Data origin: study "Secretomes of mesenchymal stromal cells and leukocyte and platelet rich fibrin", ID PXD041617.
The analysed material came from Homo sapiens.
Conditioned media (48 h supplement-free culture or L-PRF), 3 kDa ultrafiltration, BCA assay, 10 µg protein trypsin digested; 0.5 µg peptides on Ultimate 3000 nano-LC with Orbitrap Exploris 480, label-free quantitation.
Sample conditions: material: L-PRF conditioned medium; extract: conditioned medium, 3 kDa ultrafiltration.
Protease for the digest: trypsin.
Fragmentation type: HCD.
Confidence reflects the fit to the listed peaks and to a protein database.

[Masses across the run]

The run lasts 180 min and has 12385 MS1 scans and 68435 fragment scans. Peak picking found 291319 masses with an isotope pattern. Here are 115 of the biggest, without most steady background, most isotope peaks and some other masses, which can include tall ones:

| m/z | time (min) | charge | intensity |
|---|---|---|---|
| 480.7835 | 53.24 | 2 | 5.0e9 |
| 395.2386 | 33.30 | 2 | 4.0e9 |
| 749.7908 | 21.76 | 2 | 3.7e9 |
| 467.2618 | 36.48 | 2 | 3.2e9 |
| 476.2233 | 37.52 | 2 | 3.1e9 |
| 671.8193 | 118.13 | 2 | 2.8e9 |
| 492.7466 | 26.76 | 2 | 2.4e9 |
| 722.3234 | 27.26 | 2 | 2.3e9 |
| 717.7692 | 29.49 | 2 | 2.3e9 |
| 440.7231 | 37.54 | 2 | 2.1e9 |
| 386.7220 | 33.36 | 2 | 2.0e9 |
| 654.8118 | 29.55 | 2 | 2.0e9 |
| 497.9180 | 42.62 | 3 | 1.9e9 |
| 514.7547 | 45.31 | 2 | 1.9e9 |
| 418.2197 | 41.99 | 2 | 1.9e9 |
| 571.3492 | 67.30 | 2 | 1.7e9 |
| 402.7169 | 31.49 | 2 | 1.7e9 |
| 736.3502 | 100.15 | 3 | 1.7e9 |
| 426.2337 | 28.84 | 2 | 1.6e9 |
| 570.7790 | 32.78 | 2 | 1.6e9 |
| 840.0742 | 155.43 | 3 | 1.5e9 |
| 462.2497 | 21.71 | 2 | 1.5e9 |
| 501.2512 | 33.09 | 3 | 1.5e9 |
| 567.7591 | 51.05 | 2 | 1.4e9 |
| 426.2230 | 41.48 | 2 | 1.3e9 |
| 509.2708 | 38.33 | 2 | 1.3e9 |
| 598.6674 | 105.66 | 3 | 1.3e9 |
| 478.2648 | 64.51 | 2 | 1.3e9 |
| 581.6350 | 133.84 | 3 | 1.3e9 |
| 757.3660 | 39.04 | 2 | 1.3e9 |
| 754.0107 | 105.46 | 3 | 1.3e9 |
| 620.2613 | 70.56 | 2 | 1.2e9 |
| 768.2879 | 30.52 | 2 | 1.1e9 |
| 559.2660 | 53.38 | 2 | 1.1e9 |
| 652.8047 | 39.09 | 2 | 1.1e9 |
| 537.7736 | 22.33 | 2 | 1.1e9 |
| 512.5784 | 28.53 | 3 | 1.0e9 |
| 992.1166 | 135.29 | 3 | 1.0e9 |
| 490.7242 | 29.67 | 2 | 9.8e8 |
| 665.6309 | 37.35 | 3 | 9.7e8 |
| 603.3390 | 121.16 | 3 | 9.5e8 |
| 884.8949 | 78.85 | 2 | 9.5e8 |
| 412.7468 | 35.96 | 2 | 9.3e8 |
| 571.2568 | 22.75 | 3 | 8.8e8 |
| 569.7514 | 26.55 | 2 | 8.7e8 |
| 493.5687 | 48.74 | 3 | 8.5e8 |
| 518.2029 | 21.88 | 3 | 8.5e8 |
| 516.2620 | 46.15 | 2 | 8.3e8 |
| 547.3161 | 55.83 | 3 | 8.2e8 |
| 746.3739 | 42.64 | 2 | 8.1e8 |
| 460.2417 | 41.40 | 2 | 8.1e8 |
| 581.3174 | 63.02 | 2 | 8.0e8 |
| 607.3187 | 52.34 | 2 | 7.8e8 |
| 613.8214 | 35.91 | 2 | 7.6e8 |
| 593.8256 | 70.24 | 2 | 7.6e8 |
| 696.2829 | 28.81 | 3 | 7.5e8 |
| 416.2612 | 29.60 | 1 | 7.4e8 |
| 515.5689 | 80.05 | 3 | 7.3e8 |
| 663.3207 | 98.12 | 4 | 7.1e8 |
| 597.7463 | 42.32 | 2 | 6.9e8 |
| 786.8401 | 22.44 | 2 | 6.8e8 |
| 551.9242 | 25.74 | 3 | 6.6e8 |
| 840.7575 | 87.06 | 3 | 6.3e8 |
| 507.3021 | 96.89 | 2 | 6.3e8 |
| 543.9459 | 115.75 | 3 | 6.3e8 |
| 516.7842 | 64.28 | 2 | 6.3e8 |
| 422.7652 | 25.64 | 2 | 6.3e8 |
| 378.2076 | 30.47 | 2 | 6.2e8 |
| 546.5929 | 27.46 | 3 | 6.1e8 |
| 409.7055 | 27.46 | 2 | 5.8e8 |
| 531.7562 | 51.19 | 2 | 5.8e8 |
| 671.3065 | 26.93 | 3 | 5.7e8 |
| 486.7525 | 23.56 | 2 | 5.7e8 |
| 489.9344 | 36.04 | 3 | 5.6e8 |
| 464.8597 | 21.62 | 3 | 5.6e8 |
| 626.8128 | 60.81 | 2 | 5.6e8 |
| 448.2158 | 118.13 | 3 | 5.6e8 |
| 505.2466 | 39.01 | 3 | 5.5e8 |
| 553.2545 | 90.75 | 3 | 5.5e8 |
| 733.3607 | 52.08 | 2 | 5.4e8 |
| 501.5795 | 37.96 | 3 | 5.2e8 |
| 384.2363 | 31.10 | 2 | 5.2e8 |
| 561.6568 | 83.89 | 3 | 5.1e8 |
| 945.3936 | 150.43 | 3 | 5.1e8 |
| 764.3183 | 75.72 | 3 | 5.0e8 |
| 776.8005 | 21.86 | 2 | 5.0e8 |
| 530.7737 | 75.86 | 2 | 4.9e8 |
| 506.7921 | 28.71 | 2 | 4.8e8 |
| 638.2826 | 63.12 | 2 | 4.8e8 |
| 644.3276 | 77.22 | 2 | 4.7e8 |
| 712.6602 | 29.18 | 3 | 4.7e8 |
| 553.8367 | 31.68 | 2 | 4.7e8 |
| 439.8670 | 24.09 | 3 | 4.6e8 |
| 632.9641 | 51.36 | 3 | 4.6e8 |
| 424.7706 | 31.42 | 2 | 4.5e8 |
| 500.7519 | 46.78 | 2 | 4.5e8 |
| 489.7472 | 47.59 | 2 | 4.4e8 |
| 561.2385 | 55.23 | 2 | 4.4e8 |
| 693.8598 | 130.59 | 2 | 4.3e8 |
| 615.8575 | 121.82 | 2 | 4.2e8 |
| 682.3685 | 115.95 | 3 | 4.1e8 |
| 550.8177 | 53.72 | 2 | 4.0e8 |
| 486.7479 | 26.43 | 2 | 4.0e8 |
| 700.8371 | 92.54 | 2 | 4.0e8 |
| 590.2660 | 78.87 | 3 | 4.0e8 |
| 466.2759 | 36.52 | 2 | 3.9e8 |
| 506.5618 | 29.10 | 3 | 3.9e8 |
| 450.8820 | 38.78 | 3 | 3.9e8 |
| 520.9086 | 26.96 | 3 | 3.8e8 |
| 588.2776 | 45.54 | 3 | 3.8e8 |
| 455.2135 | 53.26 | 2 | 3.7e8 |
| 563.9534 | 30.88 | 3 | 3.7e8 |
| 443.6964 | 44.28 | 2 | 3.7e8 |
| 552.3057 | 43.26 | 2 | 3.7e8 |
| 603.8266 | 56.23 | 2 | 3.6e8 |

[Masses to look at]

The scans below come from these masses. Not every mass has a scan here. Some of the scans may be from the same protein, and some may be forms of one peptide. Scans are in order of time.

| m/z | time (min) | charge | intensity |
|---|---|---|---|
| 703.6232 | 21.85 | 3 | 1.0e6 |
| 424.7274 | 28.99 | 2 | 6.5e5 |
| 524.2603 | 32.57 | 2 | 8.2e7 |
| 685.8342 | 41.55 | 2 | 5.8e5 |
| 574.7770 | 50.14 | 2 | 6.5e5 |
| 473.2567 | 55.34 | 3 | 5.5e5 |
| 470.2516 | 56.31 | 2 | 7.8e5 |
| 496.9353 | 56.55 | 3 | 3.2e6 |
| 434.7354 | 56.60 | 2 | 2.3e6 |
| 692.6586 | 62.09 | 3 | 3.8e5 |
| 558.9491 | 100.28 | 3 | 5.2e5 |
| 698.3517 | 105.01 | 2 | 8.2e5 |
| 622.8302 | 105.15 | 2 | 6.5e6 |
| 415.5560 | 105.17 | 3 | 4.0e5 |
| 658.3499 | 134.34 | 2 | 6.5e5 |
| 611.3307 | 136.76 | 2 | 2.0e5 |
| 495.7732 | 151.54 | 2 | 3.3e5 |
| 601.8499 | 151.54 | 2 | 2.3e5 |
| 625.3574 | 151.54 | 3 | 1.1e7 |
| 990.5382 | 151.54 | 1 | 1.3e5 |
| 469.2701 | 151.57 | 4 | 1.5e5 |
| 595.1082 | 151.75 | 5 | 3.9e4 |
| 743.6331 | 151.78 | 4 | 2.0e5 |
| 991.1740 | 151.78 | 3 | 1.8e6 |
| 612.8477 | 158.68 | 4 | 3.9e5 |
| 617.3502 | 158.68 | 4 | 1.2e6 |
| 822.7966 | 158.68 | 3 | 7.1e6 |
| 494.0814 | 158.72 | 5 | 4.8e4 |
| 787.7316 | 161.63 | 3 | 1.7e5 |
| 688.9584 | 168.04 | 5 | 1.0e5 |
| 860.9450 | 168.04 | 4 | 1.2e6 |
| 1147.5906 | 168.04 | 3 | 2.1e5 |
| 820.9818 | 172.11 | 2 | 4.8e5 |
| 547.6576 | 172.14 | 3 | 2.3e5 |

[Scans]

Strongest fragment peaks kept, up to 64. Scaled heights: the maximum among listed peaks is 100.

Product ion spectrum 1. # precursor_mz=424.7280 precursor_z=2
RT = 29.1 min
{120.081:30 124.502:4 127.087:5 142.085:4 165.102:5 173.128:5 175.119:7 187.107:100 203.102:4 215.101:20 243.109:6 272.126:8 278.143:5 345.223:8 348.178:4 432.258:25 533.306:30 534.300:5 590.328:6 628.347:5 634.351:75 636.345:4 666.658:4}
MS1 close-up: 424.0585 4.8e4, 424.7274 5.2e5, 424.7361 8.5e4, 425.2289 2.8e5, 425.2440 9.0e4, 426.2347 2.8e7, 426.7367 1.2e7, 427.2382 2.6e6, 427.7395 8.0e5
Possible sequences: {"DVTTSIGR": "firm, 99%"}
Protein: Apolipoprotein B-100 (APOB, P04114)
Peak labels: y1 +R at 175.119; y3 +IG at 345.223; y4 +S at 432.258; y5 +T at 533.306; y6 +T at 634.351; b2 +DV at 215.101; a2 at 187.107; int(TT) at 203.102

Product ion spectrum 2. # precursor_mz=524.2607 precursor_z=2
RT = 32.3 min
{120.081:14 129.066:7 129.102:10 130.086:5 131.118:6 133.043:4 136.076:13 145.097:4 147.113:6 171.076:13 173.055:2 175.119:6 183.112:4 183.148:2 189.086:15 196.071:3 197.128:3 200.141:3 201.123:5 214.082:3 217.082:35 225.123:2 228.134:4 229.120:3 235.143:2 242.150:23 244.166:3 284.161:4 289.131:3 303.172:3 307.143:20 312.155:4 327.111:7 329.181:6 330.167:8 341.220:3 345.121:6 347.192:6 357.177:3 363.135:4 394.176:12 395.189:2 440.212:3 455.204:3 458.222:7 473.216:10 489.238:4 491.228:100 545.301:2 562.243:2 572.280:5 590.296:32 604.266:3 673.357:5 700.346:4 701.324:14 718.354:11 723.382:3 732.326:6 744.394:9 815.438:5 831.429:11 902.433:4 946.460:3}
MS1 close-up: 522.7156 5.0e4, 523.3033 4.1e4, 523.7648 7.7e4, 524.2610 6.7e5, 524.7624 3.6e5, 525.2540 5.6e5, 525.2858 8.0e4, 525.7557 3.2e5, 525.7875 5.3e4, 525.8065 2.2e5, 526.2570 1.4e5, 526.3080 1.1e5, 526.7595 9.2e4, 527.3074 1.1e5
Possible sequences: {"TDLQVPSC[Carbamidomethyl]K": "firm, 99%"}
Protein: Apolipoprotein B-100 (APOB, P04114)
Peak labels: y1 +K at 147.113; y2 +C[Carbamidomethyl] at 307.143; y3 +S at 394.176; y4 +P at 491.228; y5 +V at 590.296; y6 +Q at 718.354; y8 +DL at 946.460; b2 +TD at 217.082; b3 +L at 330.167; b4 +Q at 458.222; y1-H2O at 129.102; y1-NH3 at 130.086; y2-H2O at 289.131; y4-H2O at 473.216; y5-H2O at 572.280; y6-H2O at 700.346; y6-NH3 at 701.324; b3-H2O at 312.155; b4-H2O at 440.212; a2 at 189.086; int(VP) at 197.128; int(QV-CO) at 200.141; int(DL-CO) at 201.123; int(QV) at 228.134; int(DL) at 229.120; int(LQ) at 242.150; int(VPS) at 284.161; int(PSC[Carbamidomethyl]-H2O) at 327.111; int(LQV) at 341.220; int(PSC[Carbamidomethyl]) at 345.121; int(DLQ) at 357.177; imm(C(cam)) at 133.043

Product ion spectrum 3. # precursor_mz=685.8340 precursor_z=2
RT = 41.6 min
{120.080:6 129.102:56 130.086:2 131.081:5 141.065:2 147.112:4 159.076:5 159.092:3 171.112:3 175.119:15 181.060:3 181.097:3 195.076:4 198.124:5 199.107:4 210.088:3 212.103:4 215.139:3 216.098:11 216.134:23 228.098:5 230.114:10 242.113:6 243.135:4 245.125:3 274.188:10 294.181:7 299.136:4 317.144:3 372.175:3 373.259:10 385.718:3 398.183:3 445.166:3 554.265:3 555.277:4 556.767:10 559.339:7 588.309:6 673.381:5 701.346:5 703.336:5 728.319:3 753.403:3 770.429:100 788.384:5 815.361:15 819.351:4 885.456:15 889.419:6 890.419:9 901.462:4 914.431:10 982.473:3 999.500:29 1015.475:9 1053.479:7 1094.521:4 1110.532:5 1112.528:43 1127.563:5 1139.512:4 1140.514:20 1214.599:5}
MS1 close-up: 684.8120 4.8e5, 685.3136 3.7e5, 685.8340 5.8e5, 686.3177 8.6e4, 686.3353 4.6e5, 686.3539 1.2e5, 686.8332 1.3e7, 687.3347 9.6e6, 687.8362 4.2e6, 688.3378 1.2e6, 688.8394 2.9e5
Possible sequences: {"[Carbamyl]-SKPTVSSSMEFK": "good, 85%"}
Protein: Apolipoprotein B-100 (APOB, P04114)
Peak labels: y1 +K at 147.112; y2 +F at 294.181; y4 +ME at 554.265; y6 +SS at 728.319; y7 +S at 815.361; y8 +V at 914.431; y9 +T at 1015.475; y10 +P at 1112.528; y10(2+) at 556.767; y1-H2O at 129.102; y1-NH3 at 130.086; y10-H2O at 1094.521; b2-NH3 at 242.113; imm(F) at 120.080

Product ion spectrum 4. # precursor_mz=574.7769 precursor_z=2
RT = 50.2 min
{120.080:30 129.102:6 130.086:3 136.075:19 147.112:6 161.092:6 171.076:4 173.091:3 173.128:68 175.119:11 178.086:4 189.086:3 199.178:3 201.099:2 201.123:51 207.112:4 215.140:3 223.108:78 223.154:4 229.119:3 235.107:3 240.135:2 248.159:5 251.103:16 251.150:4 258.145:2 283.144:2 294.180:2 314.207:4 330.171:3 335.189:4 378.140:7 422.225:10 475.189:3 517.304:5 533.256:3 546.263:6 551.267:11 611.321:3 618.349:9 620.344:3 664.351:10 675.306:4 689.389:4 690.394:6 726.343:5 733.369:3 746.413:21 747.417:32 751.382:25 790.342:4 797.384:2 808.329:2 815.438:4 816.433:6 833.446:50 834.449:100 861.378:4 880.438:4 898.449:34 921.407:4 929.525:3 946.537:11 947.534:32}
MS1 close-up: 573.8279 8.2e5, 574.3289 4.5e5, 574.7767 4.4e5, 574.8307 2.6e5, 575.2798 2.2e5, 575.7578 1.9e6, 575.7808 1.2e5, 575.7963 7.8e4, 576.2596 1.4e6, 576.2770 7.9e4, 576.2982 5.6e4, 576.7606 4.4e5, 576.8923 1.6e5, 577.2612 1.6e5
Possible sequences: {"SYFSIESSTK": "firm, 99%"}
Protein: Apolipoprotein B-100 (APOB, P04114)
Peak labels: y1 +K at 147.112; y2 +T at 248.159; y3 +S at 335.189; y4 +S at 422.225; y5 +E at 551.267; y6 +I at 664.351; y7 +S at 751.382; y8 +F at 898.449; b2 +SY at 251.103; y1-H2O at 129.102; y1-NH3 at 130.086; y5-H2O at 533.256; y7-H2O at 733.369; y8-H2O at 880.438; a2 at 223.108; imm(F) at 120.080; imm(Y) at 136.075

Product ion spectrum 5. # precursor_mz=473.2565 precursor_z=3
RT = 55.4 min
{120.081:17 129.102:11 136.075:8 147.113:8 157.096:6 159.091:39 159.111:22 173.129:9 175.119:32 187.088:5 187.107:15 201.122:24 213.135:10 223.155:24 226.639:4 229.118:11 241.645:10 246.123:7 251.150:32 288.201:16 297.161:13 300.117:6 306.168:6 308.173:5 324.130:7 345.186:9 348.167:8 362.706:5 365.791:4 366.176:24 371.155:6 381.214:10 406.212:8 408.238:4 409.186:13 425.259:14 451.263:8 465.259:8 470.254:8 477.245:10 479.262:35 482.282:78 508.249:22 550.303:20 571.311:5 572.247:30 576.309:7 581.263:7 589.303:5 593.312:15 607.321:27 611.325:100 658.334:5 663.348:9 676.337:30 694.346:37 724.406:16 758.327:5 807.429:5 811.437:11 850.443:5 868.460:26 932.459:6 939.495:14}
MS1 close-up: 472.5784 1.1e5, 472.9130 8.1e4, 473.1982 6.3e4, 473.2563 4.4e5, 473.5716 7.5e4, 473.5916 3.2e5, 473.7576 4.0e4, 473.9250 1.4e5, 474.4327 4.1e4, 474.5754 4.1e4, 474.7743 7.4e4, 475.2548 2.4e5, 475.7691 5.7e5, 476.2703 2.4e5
Possible sequences: {"HLDIAGSLEGHLR": "firm, 99%"}
Protein: Apolipoprotein B-100 (APOB, P04114)
Peak labels: y1 +R at 175.119; y2 +L at 288.201; y3 +H at 425.259; y3(2+) at 213.135; y4 +G at 482.282; y4(2+) at 241.645; y5 +E at 611.325; y5(2+) at 306.168; y6 +L at 724.406; y6(2+) at 362.706; y7 +S at 811.437; y8 +G at 868.460; y9 +A at 939.495; y9(2+) at 470.254; b2 +HL at 251.150; b3 +D at 366.176; b4 +I at 479.262; b5 +A at 550.303; b6 +G at 607.321; b7 +S at 694.346; b8 +L at 807.429; y3-NH3 at 408.238; y4-NH3 at 465.259; y5-H2O at 593.312; y5-H2O(2+) at 297.161; y8-H2O at 850.443; b3-H2O at 348.167; b6-H2O at 589.303; b7-H2O at 676.337; a2 at 223.155; a4 at 451.263; int(SL-CO) at 173.129; int(SL) at 201.122; int(LD) at 229.118; int(GHL) at 308.173; int(EGH) at 324.130

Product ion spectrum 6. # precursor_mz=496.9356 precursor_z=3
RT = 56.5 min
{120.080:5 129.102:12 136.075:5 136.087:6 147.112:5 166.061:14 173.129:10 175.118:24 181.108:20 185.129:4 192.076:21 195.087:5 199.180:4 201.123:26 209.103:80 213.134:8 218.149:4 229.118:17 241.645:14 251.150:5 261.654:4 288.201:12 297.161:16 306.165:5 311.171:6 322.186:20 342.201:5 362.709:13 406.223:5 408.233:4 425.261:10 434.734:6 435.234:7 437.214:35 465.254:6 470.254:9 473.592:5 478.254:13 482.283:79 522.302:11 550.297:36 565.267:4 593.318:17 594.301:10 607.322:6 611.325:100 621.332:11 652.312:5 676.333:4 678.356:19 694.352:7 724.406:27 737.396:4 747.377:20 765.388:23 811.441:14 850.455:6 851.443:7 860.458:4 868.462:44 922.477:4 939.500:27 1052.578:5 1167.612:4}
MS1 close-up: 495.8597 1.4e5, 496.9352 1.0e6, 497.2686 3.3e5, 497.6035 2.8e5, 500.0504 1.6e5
Compared with scan 5, this peptide measures about 71.04 Da heavier. Shared peaks include that scan's y5, y5(2+), y6, y6(2+), y7, y8, y9 and y9(2+). Shifted by that mass: scan 5's b2 to 322.186 (b3 here), b3 to 437.214 (b4 here), b4 to 550.297 (b5 here), b5 to 621.332 (b6 here), b6 to 678.356 (b7 here).
Possible sequences: {"AHLDIAGSLEGHLR": "firm, 99%"}
Protein: Apolipoprotein B-100 (APOB, P04114)
Peak labels: y1 +R at 175.118; y2 +L at 288.201; y3 +H at 425.261; y3(2+) at 213.134; y4 +G at 482.283; y4(2+) at 241.645; y5 +E at 611.325; y5(2+) at 306.165; y6 +L at 724.406; y6(2+) at 362.709; y7 +S at 811.441; y7(2+) at 406.223; y8 +G at 868.462; y8(2+) at 434.734; y9 +A at 939.500; y9(2+) at 470.254; y10 +I at 1052.578; y11 +D at 1167.612; b2 +AH at 209.103; b3 +L at 322.186; b4 +D at 437.214; b5 +I at 550.297; b6 +A at 621.332; b6(2+) at 311.171; b7 +G at 678.356; b8 +S at 765.388; y3-NH3 at 408.233; y4-NH3 at 465.254; y5-H2O at 593.318; y5-NH3 at 594.301; y5-H2O(2+) at 297.161; y8-H2O at 850.455; y9-NH3 at 922.477; b8-H2O at 747.377; b9-H2O at 860.458; a2 at 181.108; a5 at 522.302; a8 at 737.396; int(SL-CO) at 173.129; int(IA) at 185.129; int(GH) at 195.087; int(SL) at 201.123; int(LD) at 229.118; int(HL) at 251.150; int(LDI) at 342.201

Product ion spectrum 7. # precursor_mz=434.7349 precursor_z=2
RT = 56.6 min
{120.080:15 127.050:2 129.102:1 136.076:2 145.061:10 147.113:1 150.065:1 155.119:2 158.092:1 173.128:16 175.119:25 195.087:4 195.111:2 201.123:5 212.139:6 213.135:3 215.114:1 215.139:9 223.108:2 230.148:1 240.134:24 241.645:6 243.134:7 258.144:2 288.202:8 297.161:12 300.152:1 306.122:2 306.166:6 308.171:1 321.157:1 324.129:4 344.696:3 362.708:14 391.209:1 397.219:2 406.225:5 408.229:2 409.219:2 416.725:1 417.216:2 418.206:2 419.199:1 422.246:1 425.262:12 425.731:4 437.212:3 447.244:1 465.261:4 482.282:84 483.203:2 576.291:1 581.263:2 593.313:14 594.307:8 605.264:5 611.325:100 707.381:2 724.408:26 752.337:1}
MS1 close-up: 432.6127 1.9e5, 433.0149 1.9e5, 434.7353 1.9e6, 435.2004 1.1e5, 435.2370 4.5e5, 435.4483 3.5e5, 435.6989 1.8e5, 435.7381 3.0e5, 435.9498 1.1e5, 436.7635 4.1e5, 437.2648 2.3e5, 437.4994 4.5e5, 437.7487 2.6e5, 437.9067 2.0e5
Against scan 5, the neutral mass is about 549.29 Da lighter. Shared peaks include that scan's y2, y3, y4, y4(2+), y5, y5(2+), y6 and y6(2+).
Possible sequences: {"GSLEGHLR": "firm, 99%"}
Protein: Apolipoprotein B-100 (APOB, P04114)
Peak labels: y1 +R at 175.119; y2 +L at 288.202; y3 +H at 425.262; y4 +G at 482.282; y4(2+) at 241.645; y5 +E at 611.325; y5(2+) at 306.166; y6 +L at 724.408; y6(2+) at 362.708; y7(2+) +S at 406.225; b2 +GS at 145.061; b3 +L at 258.144; b6 +EGH at 581.263; y1-NH3 at 158.092; y4-NH3 at 465.261; y5-H2O at 593.313; y5-H2O(2+) at 297.161; y6-NH3 at 707.381; y7-H2O(2+) at 397.219; b2-H2O at 127.050; b3-H2O at 240.134; a3 at 230.148; p-H2O(2+) at 425.731; int(SL-CO) at 173.128; int(GH) at 195.087; int(SL) at 201.123; int(LE-CO) at 215.139; int(LE) at 243.134; int(LEG) at 300.152; int(EGH-H2O) at 306.122; int(GHL) at 308.171; int(EGH) at 324.129; int(LEGH) at 437.212

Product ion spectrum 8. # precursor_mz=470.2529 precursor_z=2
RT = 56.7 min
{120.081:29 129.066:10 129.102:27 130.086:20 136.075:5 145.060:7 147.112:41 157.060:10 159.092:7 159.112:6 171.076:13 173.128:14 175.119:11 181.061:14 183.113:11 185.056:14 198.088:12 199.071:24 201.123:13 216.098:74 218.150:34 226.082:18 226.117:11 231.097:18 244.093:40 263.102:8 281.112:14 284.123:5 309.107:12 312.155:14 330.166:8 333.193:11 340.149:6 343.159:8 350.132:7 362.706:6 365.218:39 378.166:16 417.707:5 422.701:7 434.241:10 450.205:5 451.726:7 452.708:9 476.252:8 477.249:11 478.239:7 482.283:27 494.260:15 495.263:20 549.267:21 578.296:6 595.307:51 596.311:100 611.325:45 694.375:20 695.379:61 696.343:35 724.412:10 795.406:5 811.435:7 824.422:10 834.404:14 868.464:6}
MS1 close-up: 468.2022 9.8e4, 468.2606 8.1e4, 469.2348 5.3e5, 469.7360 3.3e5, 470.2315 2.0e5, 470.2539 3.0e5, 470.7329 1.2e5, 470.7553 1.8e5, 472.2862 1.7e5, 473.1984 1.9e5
Relative to scan 7, the neutral mass is about 71.04 Da heavier. The peaks in common include that scan's y1, y4, y5, y6 and y6(2+). Moved by the same mass: that scan's b2 to 216.098 (b3 here).
Possible sequences: {"AGSLEGHLR": "firm, 99%"}
Protein: Apolipoprotein B-100 (APOB, P04114)
Peak labels: y1 +R at 175.119; y4 +GHL at 482.283; y5 +E at 611.325; y6 +L at 724.412; y6(2+) at 362.706; y7 +S at 811.435; y8 +G at 868.464; b2 +AG at 129.066; b3 +S at 216.098; b3-H2O at 198.088

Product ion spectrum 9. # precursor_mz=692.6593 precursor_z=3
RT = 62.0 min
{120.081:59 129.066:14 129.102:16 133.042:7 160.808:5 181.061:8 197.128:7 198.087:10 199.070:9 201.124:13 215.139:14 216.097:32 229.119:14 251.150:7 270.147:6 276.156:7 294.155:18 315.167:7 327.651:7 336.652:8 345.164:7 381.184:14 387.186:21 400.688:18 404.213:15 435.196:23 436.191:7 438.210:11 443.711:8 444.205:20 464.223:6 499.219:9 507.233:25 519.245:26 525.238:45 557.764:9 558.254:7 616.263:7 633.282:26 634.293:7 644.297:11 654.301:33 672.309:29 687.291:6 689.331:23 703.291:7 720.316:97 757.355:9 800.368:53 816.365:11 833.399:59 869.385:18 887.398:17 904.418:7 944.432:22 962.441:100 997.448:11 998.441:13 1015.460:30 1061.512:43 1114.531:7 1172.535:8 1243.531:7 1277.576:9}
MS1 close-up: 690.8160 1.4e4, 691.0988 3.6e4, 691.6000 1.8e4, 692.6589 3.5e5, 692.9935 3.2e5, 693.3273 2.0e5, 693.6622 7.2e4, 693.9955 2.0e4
Possible sequences: {"[Carbamyl]-IHSGSFQSQVELSNDQEK": "good, 85%"}
Protein: Apolipoprotein B-100 (APOB, P04114)
Peak labels: y2 +EK at 276.156; y3 +Q at 404.213; y4 +D at 519.245; y5 +N at 633.282; y6 +S at 720.316; y7 +L at 833.399; y8 +E at 962.441; y9 +V at 1061.512; b2 +[Carbamyl]-IH at 294.155; b3 +S at 381.184; b4 +G at 438.210; b5 +S at 525.238; b6 +F at 672.309; b7 +Q at 800.368; b7(2+) at 400.688; b8 +S at 887.398; b8(2+) at 444.205; b9 +Q at 1015.460; b10 +V at 1114.531; b10(2+) at 557.764; y3-NH3 at 387.186; y5-NH3 at 616.263; y6-NH3 at 703.291; y7-NH3 at 816.365; y8-H2O at 944.432; y10-NH3 at 1172.535; b5-H2O at 507.233; b6-H2O at 654.301; b6-H2O(2+) at 327.651; b8-H2O at 869.385; b8-H2O(2+) at 435.196; b9-H2O at 997.448; b9-NH3 at 998.441; a1 at 129.102; int(QS-H2O) at 198.087; int(LS) at 201.124; int(QS) at 216.097; int(VE) at 229.119; int(SQV) at 315.167; imm(F) at 120.081

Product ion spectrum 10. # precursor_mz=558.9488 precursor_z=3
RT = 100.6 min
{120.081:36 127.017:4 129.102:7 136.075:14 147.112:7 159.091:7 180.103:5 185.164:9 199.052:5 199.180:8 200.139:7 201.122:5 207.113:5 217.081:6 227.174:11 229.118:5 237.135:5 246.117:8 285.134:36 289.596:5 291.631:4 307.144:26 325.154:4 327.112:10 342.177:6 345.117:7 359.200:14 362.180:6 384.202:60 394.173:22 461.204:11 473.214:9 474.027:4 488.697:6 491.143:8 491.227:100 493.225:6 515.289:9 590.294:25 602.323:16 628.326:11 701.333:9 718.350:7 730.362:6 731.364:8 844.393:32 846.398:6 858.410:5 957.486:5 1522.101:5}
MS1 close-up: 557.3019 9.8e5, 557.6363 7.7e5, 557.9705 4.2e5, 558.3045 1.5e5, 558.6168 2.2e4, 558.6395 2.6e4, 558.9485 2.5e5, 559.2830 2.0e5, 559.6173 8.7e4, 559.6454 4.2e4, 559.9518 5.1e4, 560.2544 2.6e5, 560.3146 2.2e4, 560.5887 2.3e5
Relative to scan 2, the neutral mass is about 627.32 Da heavier. Shared peaks include that scan's y1, y2, y3, y4, y5 and y6. Moved by the same mass: that scan's b2 to 844.393 (b7 here), b3 to 957.486 (b8 here).
Possible sequences: {"FHVPFTDLQVPSC[Carbamidomethyl]K": "firm, 99%"}
Protein: Apolipoprotein B-100 (APOB, P04114)
Peak labels: y1 +K at 147.112; y2 +C[Carbamidomethyl] at 307.144; y3 +S at 394.173; y4 +P at 491.227; y4(2+) at 246.117; y5 +V at 590.294; y6 +Q at 718.350; b2 +FH at 285.134; b3 +V at 384.202; b5 +PF at 628.326; b7 +TD at 844.393; b8 +L at 957.486; y1-H2O at 129.102; y4-H2O at 473.214; y6-NH3 at 701.333; int(DL-CO) at 201.122; int(TD) at 217.081; int(DL) at 229.118; int(HV) at 237.135; int(PFTD) at 461.204; imm(F) at 120.081

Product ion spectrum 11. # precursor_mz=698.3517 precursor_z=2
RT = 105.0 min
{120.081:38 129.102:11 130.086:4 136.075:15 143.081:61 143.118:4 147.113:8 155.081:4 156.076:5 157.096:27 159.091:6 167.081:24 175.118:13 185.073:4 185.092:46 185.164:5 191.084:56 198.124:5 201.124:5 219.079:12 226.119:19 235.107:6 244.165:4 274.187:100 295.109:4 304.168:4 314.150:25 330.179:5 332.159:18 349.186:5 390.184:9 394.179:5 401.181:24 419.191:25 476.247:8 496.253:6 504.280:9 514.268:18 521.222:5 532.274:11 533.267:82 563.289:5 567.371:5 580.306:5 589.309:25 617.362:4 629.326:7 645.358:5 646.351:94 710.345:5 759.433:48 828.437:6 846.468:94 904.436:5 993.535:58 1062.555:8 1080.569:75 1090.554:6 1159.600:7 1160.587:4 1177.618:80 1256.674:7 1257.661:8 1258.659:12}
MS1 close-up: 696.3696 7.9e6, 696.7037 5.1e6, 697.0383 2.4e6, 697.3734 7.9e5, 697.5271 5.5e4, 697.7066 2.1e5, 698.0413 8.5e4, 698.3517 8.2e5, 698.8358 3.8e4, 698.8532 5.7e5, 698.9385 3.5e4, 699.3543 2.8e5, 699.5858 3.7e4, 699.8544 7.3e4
Possible sequences: {"SMPSFSILGSDVR": "firm, 99%"}
Protein: Apolipoprotein B-100 (APOB, P04114)
Peak labels: y1 +R at 175.118; y2 +V at 274.187; y4 +SD at 476.247; y5 +G at 533.267; y6 +L at 646.351; y7 +I at 759.433; y8 +S at 846.468; y9 +F at 993.535; y10 +S at 1080.569; y11 +P at 1177.618; y11(2+) at 589.309; b2 +SM at 219.079; y6-NH3 at 629.326; y10-H2O at 1062.555; y10-NH3(2+) at 532.274; y11-H2O at 1159.600; y11-NH3 at 1160.587; y11-H2O(2+) at 580.306; a2 at 191.084; int(PS-CO) at 157.096; int(PS-H2O) at 167.081; int(PS) at 185.092; int(SI) at 201.124; int(SF) at 235.107; int(PSF-H2O) at 314.150; int(PSF) at 332.159; int(PSFS) at 419.191; int(PSFSIL) at 645.358; imm(F) at 120.081

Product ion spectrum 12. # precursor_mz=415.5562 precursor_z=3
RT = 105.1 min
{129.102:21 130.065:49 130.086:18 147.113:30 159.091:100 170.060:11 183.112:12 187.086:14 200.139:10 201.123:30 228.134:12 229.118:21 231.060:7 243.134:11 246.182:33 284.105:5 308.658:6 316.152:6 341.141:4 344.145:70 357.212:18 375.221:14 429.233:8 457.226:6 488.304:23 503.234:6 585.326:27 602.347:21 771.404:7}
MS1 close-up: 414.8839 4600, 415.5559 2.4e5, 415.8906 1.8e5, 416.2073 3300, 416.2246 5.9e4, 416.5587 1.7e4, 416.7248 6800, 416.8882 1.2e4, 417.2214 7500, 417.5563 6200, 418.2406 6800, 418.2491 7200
Possible sequences: {"IDDIWNLEVK": "firm, 99%"}
Protein: Apolipoprotein B-100 (APOB, P04114)
Peak labels: y1 +K at 147.113; y2 +V at 246.182; y3 +E at 375.221; y4 +L at 488.304; y5 +N at 602.347; b2 +ID at 229.118; b3 +D at 344.145; b4 +I at 457.226; y1-H2O at 129.102; y1-NH3 at 130.086; y3-H2O at 357.212; y5-NH3 at 585.326; y6-NH3 at 771.404; a2 at 201.123; a3 at 316.152; a4 at 429.233; int(NL-CO) at 200.139; int(NL) at 228.134; int(DD) at 231.060; int(LE) at 243.134; imm(W) at 159.091

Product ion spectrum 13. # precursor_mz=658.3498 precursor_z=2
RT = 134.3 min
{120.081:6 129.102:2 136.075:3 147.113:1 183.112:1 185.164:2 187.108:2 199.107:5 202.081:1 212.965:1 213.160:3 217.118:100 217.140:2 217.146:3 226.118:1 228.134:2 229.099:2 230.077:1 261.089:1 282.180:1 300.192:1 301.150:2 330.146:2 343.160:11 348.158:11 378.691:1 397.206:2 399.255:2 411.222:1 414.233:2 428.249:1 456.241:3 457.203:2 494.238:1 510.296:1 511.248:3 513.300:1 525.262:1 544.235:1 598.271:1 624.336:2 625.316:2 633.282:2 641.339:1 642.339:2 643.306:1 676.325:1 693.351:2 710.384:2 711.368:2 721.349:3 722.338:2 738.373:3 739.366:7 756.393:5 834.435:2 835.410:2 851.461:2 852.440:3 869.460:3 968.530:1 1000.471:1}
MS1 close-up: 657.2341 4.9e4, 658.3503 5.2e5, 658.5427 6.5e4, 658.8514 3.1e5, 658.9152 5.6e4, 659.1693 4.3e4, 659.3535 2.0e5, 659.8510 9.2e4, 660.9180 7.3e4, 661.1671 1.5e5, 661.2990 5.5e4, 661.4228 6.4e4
Possible sequences: {"LNDLNSVLVMPT": "firm, 99%"}
Protein: Apolipoprotein B-100 (APOB, P04114)
Peak labels: y2 +PT at 217.118; y3 +M at 348.158; b2 +LN at 228.134; b3 +D at 343.160; b4 +L at 456.241; b7 +NSV at 756.393; b8 +L at 869.460; b9 +V at 968.530; y2-H2O at 199.107; y3-H2O at 330.146; b7-H2O at 738.373; b7-NH3 at 739.366; b8-H2O at 851.461; b8-NH3 at 852.440; a4 at 428.249; int(VL-CO) at 185.164; int(SV) at 187.108; int(NS) at 202.081; int(VL) at 213.160; int(MP) at 229.099; int(ND) at 230.077; int(SVL-H2O) at 282.180; int(SVL) at 300.192; int(NSV) at 301.150; int(LNSV) at 414.233; int(NDLN) at 457.203

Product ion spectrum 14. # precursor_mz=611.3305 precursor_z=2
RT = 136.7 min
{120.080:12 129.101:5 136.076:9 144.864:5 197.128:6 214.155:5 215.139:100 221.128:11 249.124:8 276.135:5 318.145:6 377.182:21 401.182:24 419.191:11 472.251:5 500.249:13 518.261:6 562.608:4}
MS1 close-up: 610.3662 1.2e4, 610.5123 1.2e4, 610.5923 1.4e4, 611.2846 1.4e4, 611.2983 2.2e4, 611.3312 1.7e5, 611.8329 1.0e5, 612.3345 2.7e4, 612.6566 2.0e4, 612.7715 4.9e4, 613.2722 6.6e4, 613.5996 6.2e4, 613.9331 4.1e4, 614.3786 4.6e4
Possible sequences: {"TFQIPGYTVPV": "fair, 65%"}
Protein: Apolipoprotein B-100 (APOB, P04114), if the peptide is right
Peak labels: y2 +PV at 215.139; b2 +TF at 249.124; b3 +Q at 377.182; y2-H2O at 197.128; b4-H2O at 472.251; a2 at 221.128; int(FQ) at 276.135; int(PGY) at 318.145; int(PGYT) at 419.191; int(PGYTV) at 518.261; imm(F) at 120.080; imm(Y) at 136.076

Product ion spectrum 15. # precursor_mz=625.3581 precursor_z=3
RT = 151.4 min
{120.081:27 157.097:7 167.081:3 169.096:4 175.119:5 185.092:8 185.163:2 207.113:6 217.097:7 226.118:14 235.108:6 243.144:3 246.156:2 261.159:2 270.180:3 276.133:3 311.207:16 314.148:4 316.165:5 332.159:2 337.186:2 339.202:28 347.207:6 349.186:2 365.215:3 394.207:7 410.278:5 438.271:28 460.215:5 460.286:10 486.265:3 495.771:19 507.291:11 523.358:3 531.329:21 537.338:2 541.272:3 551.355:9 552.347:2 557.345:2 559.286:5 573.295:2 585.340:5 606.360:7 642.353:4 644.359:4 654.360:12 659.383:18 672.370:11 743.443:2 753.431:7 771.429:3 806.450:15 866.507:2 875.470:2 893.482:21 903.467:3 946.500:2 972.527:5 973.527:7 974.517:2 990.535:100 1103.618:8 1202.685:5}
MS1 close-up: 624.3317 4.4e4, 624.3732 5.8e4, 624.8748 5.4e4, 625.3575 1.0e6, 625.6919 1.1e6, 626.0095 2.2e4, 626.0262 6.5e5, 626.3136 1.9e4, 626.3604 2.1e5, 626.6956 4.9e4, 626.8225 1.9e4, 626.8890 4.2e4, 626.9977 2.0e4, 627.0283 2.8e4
Possible sequences: {"FSVPAGIVIPSFQALTAR": "firm, 99%"}
Protein: Apolipoprotein B-100 (APOB, P04114)
Peak labels: y1 +R at 175.119; y2 +A at 246.156; y3 +T at 347.207; y4 +L at 460.286; y5 +A at 531.329; y6 +Q at 659.383; y7 +F at 806.450; y8 +S at 893.482; y9 +P at 990.535; y9(2+) at 495.771; y10 +I at 1103.618; y11 +V at 1202.685; b2 +FS at 235.108; b6 at 559.286; b7 +I at 672.370; y6-NH3 at 642.353; y8-H2O at 875.470; y9-H2O at 972.527; b2-H2O at 217.097; b3-H2O at 316.165; b6-H2O at 541.272; b7-H2O at 654.360; b8-H2O at 753.431; b9-H2O at 866.507; a2 at 207.113; int(PS-CO) at 157.097; int(PS-H2O) at 167.081; int(PA) at 169.096; int(PS) at 185.092; int(PAG) at 226.118; int(GIV) at 270.180; int(FQ) at 276.133; int(PSF-H2O) at 314.148; int(PSF) at 332.159; int(PAGI) at 339.202; int(PAGIV) at 438.271; int(PSFQ) at 460.215; int(PAGIVI) at 551.355; imm(F) at 120.081

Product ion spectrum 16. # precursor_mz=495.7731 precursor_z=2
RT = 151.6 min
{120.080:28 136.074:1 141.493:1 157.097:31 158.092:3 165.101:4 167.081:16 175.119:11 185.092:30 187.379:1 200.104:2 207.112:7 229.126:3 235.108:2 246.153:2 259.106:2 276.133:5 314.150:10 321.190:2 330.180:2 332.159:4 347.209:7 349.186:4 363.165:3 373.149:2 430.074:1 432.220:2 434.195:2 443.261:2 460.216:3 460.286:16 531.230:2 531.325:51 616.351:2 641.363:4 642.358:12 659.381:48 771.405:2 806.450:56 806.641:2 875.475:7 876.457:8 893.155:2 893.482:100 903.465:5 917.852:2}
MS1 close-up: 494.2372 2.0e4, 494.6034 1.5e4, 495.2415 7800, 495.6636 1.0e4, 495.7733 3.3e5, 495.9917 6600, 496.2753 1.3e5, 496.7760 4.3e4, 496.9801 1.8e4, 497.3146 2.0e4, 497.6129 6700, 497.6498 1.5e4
Relative to scan 15, this peptide measures about 883.52 Da lighter. The two peak together, so the shorter may have broken off the longer in the ion source. The peaks in common include that scan's y1, y2, y4, y5, y6, y7 and y8.
Possible sequences: {"PSFQALTAR": "firm, 99%"}
Protein: Apolipoprotein B-100 (APOB, P04114)
Peak labels: y1 +R at 175.119; y2 +A at 246.153; y4 +LT at 460.286; y5 +A at 531.325; y6 +Q at 659.381; y7 +F at 806.450; y8 +S at 893.482; b2 +PS at 185.092; b3 +F at 332.159; b4 +Q at 460.216; y1-NH3 at 158.092; y2-NH3 at 229.126; y3-NH3 at 330.180; y4-NH3 at 443.261; y6-H2O at 641.363; y6-NH3 at 642.358; y6-H2O(2+) at 321.190; y8-H2O at 875.475; y8-NH3 at 876.457; b2-H2O at 167.081; b3-H2O at 314.150; a2 at 157.097; a4 at 432.220; int(QA) at 200.104; int(SF-CO) at 207.112; int(SF) at 235.108; int(FQ) at 276.133; int(SFQ) at 363.165; imm(F) at 120.080

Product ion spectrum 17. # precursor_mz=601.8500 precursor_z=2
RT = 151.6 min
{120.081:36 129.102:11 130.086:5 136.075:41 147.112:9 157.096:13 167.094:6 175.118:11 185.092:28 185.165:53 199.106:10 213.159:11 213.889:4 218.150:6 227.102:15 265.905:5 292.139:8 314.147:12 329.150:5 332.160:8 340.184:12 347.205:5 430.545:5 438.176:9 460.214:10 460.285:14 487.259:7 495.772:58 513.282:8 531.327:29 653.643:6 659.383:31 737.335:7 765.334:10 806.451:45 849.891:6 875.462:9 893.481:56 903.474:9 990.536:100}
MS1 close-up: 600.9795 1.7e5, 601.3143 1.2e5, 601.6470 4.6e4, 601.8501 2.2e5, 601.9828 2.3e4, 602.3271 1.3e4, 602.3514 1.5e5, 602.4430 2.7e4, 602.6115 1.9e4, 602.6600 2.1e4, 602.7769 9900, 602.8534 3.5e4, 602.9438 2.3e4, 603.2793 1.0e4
Relative to scan 16, the neutral mass is about 212.15 Da heavier. The two peak together, so the shorter may have broken off the longer in the ion source. Recurring here: that scan's y1, y4, y5, y6, y7 and y8.
Possible sequences: {"VIPSFQALTAR": "firm, 99%"}
Protein: Apolipoprotein B-100 (APOB, P04114)
Peak labels: y1 +R at 175.118; y3 +TA at 347.205; y4 +L at 460.285; y5 +A at 531.327; y6 +Q at 659.383; y7 +F at 806.451; y8 +S at 893.481; y9 +P at 990.536; y9(2+) at 495.772; b2 +VI at 213.159; y8-H2O at 875.462; y9-NH3(2+) at 487.259; a2 at 185.165; int(PS-CO) at 157.096; int(PS) at 185.092; int(PSF-H2O) at 314.147; int(PSF) at 332.160; imm(F) at 120.081

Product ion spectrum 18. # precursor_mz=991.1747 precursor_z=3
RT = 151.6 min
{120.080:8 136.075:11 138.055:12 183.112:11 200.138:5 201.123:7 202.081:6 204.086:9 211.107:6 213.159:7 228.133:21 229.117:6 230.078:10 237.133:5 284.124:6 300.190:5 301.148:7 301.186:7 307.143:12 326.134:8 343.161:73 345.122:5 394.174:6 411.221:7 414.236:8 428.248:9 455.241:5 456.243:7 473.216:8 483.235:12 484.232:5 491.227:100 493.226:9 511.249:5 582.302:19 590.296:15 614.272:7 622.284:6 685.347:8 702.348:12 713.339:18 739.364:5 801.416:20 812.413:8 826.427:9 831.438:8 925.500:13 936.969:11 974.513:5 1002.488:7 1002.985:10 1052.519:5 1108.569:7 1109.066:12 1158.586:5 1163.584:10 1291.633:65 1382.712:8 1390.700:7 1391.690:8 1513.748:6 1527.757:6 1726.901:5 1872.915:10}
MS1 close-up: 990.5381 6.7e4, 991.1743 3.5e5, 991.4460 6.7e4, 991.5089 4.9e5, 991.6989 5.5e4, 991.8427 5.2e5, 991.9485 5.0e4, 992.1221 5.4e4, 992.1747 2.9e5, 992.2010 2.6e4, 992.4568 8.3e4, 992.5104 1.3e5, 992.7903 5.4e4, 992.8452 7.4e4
Relative to scan 10, this peptide measures about 1296.68 Da heavier. Recurring here: that scan's y2, y3, y4 and y5.
Possible sequences: {"LNDLNSVLVMPTFHVPFTDLQVPSC[Carbamidomethyl]K": "firm, 99%"}
Protein: Apolipoprotein B-100 (APOB, P04114)
Peak labels: y2 +C[Carbamidomethyl]K at 307.143; y3 +S at 394.174; y4 +P at 491.227; y5 +V at 590.296; y7 +LQ at 831.438; y11 at 1291.633; y12 +V at 1390.700; y13 +H at 1527.757; y16 +PTF at 1872.915; y16(2+) at 936.969; y17(2+) +M at 1002.488; y19(2+) +LV at 1108.569; b2 +LN at 228.133; b3 +D at 343.161; b4 +L at 456.243; y4-H2O at 473.216; b2-NH3 at 211.107; b3-NH3 at 326.134; b7-NH3 at 739.364; a2 at 200.138; a4 at 428.248; int(DL-CO) at 201.123; int(NS) at 202.081; int(VL) at 213.159; int(DL) at 229.117; int(ND) at 230.078; int(HV) at 237.133; int(SVL) at 300.190; int(NSV) at 301.148; int(PSC[Carbamidomethyl]) at 345.122; int(LNSV) at 414.236; int(PTFH) at 483.235; int(PTFHV) at 582.302; int(PFTDLQ) at 702.348; imm(F) at 120.080; y17(2+) 13C at 1002.985; y19(2+) 13C at 1109.066

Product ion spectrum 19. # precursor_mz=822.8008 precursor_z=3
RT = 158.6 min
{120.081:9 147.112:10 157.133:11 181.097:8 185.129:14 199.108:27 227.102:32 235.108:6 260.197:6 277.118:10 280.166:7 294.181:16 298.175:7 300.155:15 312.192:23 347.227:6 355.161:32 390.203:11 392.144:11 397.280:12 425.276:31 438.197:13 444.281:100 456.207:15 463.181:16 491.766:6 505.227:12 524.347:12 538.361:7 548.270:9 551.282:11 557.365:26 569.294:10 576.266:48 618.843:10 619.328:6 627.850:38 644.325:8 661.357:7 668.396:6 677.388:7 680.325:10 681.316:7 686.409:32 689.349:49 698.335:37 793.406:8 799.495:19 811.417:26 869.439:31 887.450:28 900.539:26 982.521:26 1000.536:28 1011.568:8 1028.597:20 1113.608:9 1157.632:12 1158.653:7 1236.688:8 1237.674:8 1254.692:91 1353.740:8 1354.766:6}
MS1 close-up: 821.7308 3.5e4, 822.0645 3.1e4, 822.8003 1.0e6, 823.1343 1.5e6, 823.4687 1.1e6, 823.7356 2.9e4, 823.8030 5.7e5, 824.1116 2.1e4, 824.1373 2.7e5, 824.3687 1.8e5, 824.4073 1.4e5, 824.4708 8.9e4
Possible sequences: {"IADFELPTIIVPEQTIEIPSIK": "good, 90%"}
Protein: Apolipoprotein B-100 (APOB, P04114)
Peak labels: y1 +K at 147.112; y2 +I at 260.197; y3 +S at 347.227; y4 +P at 444.281; y5 +I at 557.365; y6 +E at 686.409; y7 +I at 799.495; y8 +T at 900.539; y9 +Q at 1028.597; y10 +E at 1157.632; y11 +P at 1254.692; y11(2+) at 627.850; y12(2+) +V at 677.388; b2 +IA at 185.129; b3 +D at 300.155; b5 +FE at 576.266; b6 +L at 689.349; b8 +PT at 887.450; b9 +I at 1000.536; b10 +I at 1113.608; y6-H2O at 668.396; y9-NH3 at 1011.568; y11-H2O at 1236.688; y11-NH3 at 1237.674; y11-H2O(2+) at 618.843; b8-H2O at 869.439; b9-H2O at 982.521; a2 at 157.133; a5 at 548.270; a6 at 661.357; int(PT-H2O) at 181.097; int(PT) at 199.108; int(PE) at 227.102; int(FE) at 277.118; int(IPS-H2O) at 280.166; int(LPT-H2O) at 294.181; int(IPS) at 298.175; int(LPT) at 312.192; int(PEQ) at 355.161; int(FEL) at 390.203; int(DFE) at 392.144; int(LPTI) at 425.276; int(PEQT) at 456.207; int(ADFE) at 463.181; int(DFEL) at 505.227; int(PTIIV) at 524.347; int(PEQTI) at 569.294; int(PEQTIE) at 698.335; imm(F) at 120.081

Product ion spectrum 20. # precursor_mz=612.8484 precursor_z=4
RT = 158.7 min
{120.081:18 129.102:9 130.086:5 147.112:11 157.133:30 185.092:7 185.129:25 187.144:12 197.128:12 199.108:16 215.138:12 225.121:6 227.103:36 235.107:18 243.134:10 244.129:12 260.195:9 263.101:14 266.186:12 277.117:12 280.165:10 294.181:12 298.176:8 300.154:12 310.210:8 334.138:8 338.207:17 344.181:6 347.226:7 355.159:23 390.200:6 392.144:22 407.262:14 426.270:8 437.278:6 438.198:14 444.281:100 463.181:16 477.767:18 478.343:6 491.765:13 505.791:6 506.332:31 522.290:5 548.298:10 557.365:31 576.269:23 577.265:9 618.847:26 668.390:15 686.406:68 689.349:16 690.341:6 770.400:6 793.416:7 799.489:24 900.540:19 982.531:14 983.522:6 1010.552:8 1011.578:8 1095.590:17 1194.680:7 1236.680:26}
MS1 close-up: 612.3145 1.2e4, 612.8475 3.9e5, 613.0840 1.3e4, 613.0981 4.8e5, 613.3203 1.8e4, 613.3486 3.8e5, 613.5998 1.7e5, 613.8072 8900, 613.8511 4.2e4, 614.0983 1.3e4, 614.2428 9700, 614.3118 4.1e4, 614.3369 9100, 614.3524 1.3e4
Against scan 19, the neutral mass is about 18.02 Da lighter. Shared peaks include that scan's y1, y2, y3, y4, y5, y6, y7 and y8. Moved by the same mass, divided by the ion's charge: scan 19's y11 to 1236.680, y11(2+) to 618.847.
Possible sequences: {"IADFELPTIIVPE[Dehydrated]QTIEIPSIK": "tentative, 55%", "IADFELPT[Dehydrated]IIVPEQTIEIPSIK": "speculative, 25%"}
The fragments leave the site open.
Protein: Apolipoprotein B-100 (APOB, P04114), if the peptide is right
Peak labels (best match): y1 +K at 147.112; y2 +I at 260.195; y3 +S at 347.226; y4 +P at 444.281; y5 +I at 557.365; y6 +E at 686.406; y7 +I at 799.489; y8 +T at 900.540; y11 +PE[Dehydrated]Q at 1236.680; y11(2+) at 618.847; b2 +IA at 185.129; b3 +D at 300.154; b5 +FE at 576.269; b6 +L at 689.349; y1-H2O at 129.102; y1-NH3 at 130.086; y4-H2O at 426.270; y9-NH3 at 1011.578; y9-H2O(2+) at 505.791; b9-H2O at 982.531; b10-H2O at 1095.590; b11-H2O at 1194.680; a2 at 157.133; int(PS) at 185.092; int(TI-CO) at 187.144; int(VP) at 197.128; int(PT) at 199.108; int(TI) at 215.138; int(EL-H2O) at 225.121; int(DF-CO) at 235.107; int(EL) at 243.134; int(DF) at 263.101; int(FE) at 277.117; int(IPS-H2O) at 280.165; int(IPS) at 298.176; int(IVP) at 310.210; int(ADF) at 334.138; int(TIE) at 344.181; int(FEL) at 390.200; int(DFE) at 392.144; int(PE[Dehydrated]QT) at 438.198; int(ADFE) at 463.181; imm(F) at 120.081

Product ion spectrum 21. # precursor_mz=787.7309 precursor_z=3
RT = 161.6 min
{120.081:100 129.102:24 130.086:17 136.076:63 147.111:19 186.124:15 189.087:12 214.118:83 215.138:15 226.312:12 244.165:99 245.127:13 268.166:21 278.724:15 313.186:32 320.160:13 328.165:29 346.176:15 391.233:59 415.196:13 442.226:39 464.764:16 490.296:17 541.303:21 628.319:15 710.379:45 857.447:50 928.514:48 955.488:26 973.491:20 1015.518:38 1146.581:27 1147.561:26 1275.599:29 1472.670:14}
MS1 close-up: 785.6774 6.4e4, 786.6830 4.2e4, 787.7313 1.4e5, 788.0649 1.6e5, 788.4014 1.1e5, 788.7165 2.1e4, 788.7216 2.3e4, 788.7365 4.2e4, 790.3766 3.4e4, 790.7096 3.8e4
Possible sequences: {"VNVEVSPFTIEMSAFGYVFPK": "firm, 99%"}
Protein: Apolipoprotein B-100 (APOB, P04114)
Peak labels: y1 +K at 147.111; y2 +P at 244.165; y3 +F at 391.233; y4 +V at 490.296; y6 +GY at 710.379; y7 +F at 857.447; y9 +SA at 1015.518; y10 +M at 1146.581; y11 +E at 1275.599; b2 +VN at 214.118; b3 +V at 313.186; b4 +E at 442.226; b5 +V at 541.303; b6 +S at 628.319; b9 +PFT at 973.491; y1-H2O at 129.102; y1-NH3 at 130.086; b9-H2O at 955.488; a2 at 186.124; int(TI) at 215.138; int(PF) at 245.127; int(GYV) at 320.160; int(PFT-H2O) at 328.165; int(PFT) at 346.176; imm(F) at 120.081; imm(Y) at 136.076

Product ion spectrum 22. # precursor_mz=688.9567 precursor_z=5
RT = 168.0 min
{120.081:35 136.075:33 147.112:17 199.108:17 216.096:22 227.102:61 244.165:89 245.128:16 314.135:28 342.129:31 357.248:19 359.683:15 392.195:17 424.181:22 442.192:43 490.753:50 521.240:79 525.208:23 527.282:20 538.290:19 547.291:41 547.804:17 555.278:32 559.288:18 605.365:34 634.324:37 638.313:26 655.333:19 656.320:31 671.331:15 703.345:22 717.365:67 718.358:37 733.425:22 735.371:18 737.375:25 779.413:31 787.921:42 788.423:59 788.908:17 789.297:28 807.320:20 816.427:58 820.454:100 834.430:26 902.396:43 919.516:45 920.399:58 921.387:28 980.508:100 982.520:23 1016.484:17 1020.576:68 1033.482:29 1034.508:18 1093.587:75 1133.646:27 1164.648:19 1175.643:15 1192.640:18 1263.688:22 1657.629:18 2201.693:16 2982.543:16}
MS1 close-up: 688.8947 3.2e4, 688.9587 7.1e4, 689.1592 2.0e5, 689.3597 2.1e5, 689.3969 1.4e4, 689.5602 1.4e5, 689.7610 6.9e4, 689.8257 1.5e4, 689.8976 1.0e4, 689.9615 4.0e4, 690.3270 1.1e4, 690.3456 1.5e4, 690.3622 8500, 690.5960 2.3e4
Possible sequences: {"YSQPEDSLIPFFEITVPESQLTVSQFTLPK": "good, 90%"}
Protein: Apolipoprotein B-100 (APOB, P04114)
Peak labels: y1 +K at 147.112; y2 +P at 244.165; y3 +L at 357.248; y5 +FT at 605.365; y6 +Q at 733.425; y7 +S at 820.454; y8 +V at 919.516; y9 +T at 1020.576; y10 +L at 1133.646; y14(2+) at 787.921; b7 at 807.320; b8 +L at 920.399; b9 +I at 1033.482; y14-NH3(2+) at 779.413; b7-H2O at 789.297; b8-H2O at 902.396; int(PES) at 314.135; int(PED) at 342.129; int(PFF) at 392.195; int(SQPE) at 442.192; int(PFFE) at 521.240; int(PESQL) at 555.278; int(PFFEI) at 634.324; int(PEDSLI) at 655.333; int(PESQLT) at 656.320; int(PFFEIT) at 735.371; imm(F) at 120.081; imm(Y) at 136.075; y14(2+) 13C at 788.423

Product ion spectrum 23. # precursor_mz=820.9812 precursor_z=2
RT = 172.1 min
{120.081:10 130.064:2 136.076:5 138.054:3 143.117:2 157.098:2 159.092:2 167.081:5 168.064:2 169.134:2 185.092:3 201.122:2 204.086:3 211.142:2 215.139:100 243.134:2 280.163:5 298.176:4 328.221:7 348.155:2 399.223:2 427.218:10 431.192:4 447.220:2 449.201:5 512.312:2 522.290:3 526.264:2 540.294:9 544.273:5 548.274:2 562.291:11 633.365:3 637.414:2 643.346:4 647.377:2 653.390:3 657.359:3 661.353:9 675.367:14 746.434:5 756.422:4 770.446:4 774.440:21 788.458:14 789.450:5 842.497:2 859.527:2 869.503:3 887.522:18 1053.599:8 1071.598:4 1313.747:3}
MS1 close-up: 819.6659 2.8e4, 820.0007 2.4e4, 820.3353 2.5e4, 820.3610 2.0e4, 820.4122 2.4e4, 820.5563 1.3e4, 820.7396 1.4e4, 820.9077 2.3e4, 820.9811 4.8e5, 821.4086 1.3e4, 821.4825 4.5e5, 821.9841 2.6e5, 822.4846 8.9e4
Possible sequences: {"VPSYTLILPSLELPV": "firm, 99%"}
Protein: Apolipoprotein B-100 (APOB, P04114)
Peak labels: y2 +PV at 215.139; y3 +L at 328.221; b4 at 447.220; b5 +T at 548.274; b6 +L at 661.353; b7 +I at 774.440; b8 +L at 887.522; b10 +PS at 1071.598; b12 +LE at 1313.747; b6-H2O at 643.346; b7-H2O at 756.422; b8-H2O at 869.503; b10-H2O at 1053.599; a2 at 169.134; a8 at 859.527; int(PS-CO) at 157.098; int(PS-H2O) at 167.081; int(PS) at 185.092; int(SL) at 201.122; int(LP) at 211.142; int(LE) at 243.134; int(LPS-H2O) at 280.163; int(LPS) at 298.176; int(PSY) at 348.155; int(PSLE) at 427.218; int(PSYT) at 449.201; int(PSYTLI) at 675.367; imm(Y) at 136.076

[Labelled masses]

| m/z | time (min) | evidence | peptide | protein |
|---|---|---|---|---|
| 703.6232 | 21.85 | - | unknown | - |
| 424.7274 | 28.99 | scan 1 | DVTTSIGR | APOB |
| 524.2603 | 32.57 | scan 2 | TDLQVPSC[Carbamidomethyl]K | APOB |
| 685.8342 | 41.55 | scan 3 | [Carbamyl]-SKPTVSSSMEFK | APOB |
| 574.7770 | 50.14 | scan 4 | SYFSIESSTK | APOB |
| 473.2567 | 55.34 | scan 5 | HLDIAGSLEGHLR | APOB |
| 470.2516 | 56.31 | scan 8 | AGSLEGHLR | APOB |
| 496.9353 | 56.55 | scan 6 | AHLDIAGSLEGHLR | APOB |
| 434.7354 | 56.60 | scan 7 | GSLEGHLR | APOB |
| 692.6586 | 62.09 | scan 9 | [Carbamyl]-IHSGSFQSQVELSNDQEK | APOB |
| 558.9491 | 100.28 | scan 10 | FHVPFTDLQVPSC[Carbamidomethyl]K | APOB |
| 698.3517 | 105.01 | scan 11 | SMPSFSILGSDVR | APOB |
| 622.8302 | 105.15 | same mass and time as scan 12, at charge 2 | IDDIWNLEVK | APOB |
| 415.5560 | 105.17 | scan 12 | IDDIWNLEVK | APOB |
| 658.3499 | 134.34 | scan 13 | LNDLNSVLVMPT | APOB |
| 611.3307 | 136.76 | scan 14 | TFQIPGYTVPV (uncertain) | APOB, if the peptide is right |
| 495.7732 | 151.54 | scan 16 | PSFQALTAR | APOB |
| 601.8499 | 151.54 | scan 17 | VIPSFQALTAR | APOB |
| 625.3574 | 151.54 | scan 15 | FSVPAGIVIPSFQALTAR | APOB |
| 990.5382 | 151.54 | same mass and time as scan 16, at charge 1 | PSFQALTAR | APOB |
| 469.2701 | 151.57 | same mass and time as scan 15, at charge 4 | FSVPAGIVIPSFQALTAR | APOB |
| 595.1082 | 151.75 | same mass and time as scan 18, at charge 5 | LNDLNSVLVMPTFHVPFTDLQVPSC[Carbamidomethyl]K | APOB |
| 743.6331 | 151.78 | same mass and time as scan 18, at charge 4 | LNDLNSVLVMPTFHVPFTDLQVPSC[Carbamidomethyl]K | APOB |
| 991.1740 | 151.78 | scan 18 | LNDLNSVLVMPTFHVPFTDLQVPSC[Carbamidomethyl]K | APOB |
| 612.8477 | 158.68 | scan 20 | IADFELPTIIVPE[Dehydrated]QTIEIPSIK (uncertain) | APOB, if the peptide is right |
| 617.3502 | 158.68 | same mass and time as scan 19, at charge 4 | IADFELPTIIVPEQTIEIPSIK | APOB |
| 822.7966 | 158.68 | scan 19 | IADFELPTIIVPEQTIEIPSIK | APOB |
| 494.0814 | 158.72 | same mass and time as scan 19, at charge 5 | IADFELPTIIVPEQTIEIPSIK | APOB |
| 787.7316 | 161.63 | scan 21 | VNVEVSPFTIEMSAFGYVFPK | APOB |
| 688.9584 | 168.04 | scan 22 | YSQPEDSLIPFFEITVPESQLTVSQFTLPK | APOB |
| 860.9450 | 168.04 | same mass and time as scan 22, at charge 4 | YSQPEDSLIPFFEITVPESQLTVSQFTLPK | APOB |
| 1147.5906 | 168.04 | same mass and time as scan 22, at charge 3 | YSQPEDSLIPFFEITVPESQLTVSQFTLPK | APOB |
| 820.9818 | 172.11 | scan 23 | VPSYTLILPSLELPV | APOB |
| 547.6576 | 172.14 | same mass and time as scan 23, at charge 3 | VPSYTLILPSLELPV | APOB |

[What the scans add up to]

- Scans 1, 2, 3, 4, 5, 6, 7, 8, 9, 10, 11, 12, 13, 15, 16, 17, 18, 19, 21, 22 and 23: 21 peptides of Apolipoprotein B-100 (APOB, P04114). These scans cover residues 3256-3276, 3279-3306, 3450-3461, 3488-3497, 3538-3547, 3639-3670, 3691-3698, 3737-3762, 3800-3829 and 3847-3886 of its 4563 residues. Scans 14 and 20 may belong here too.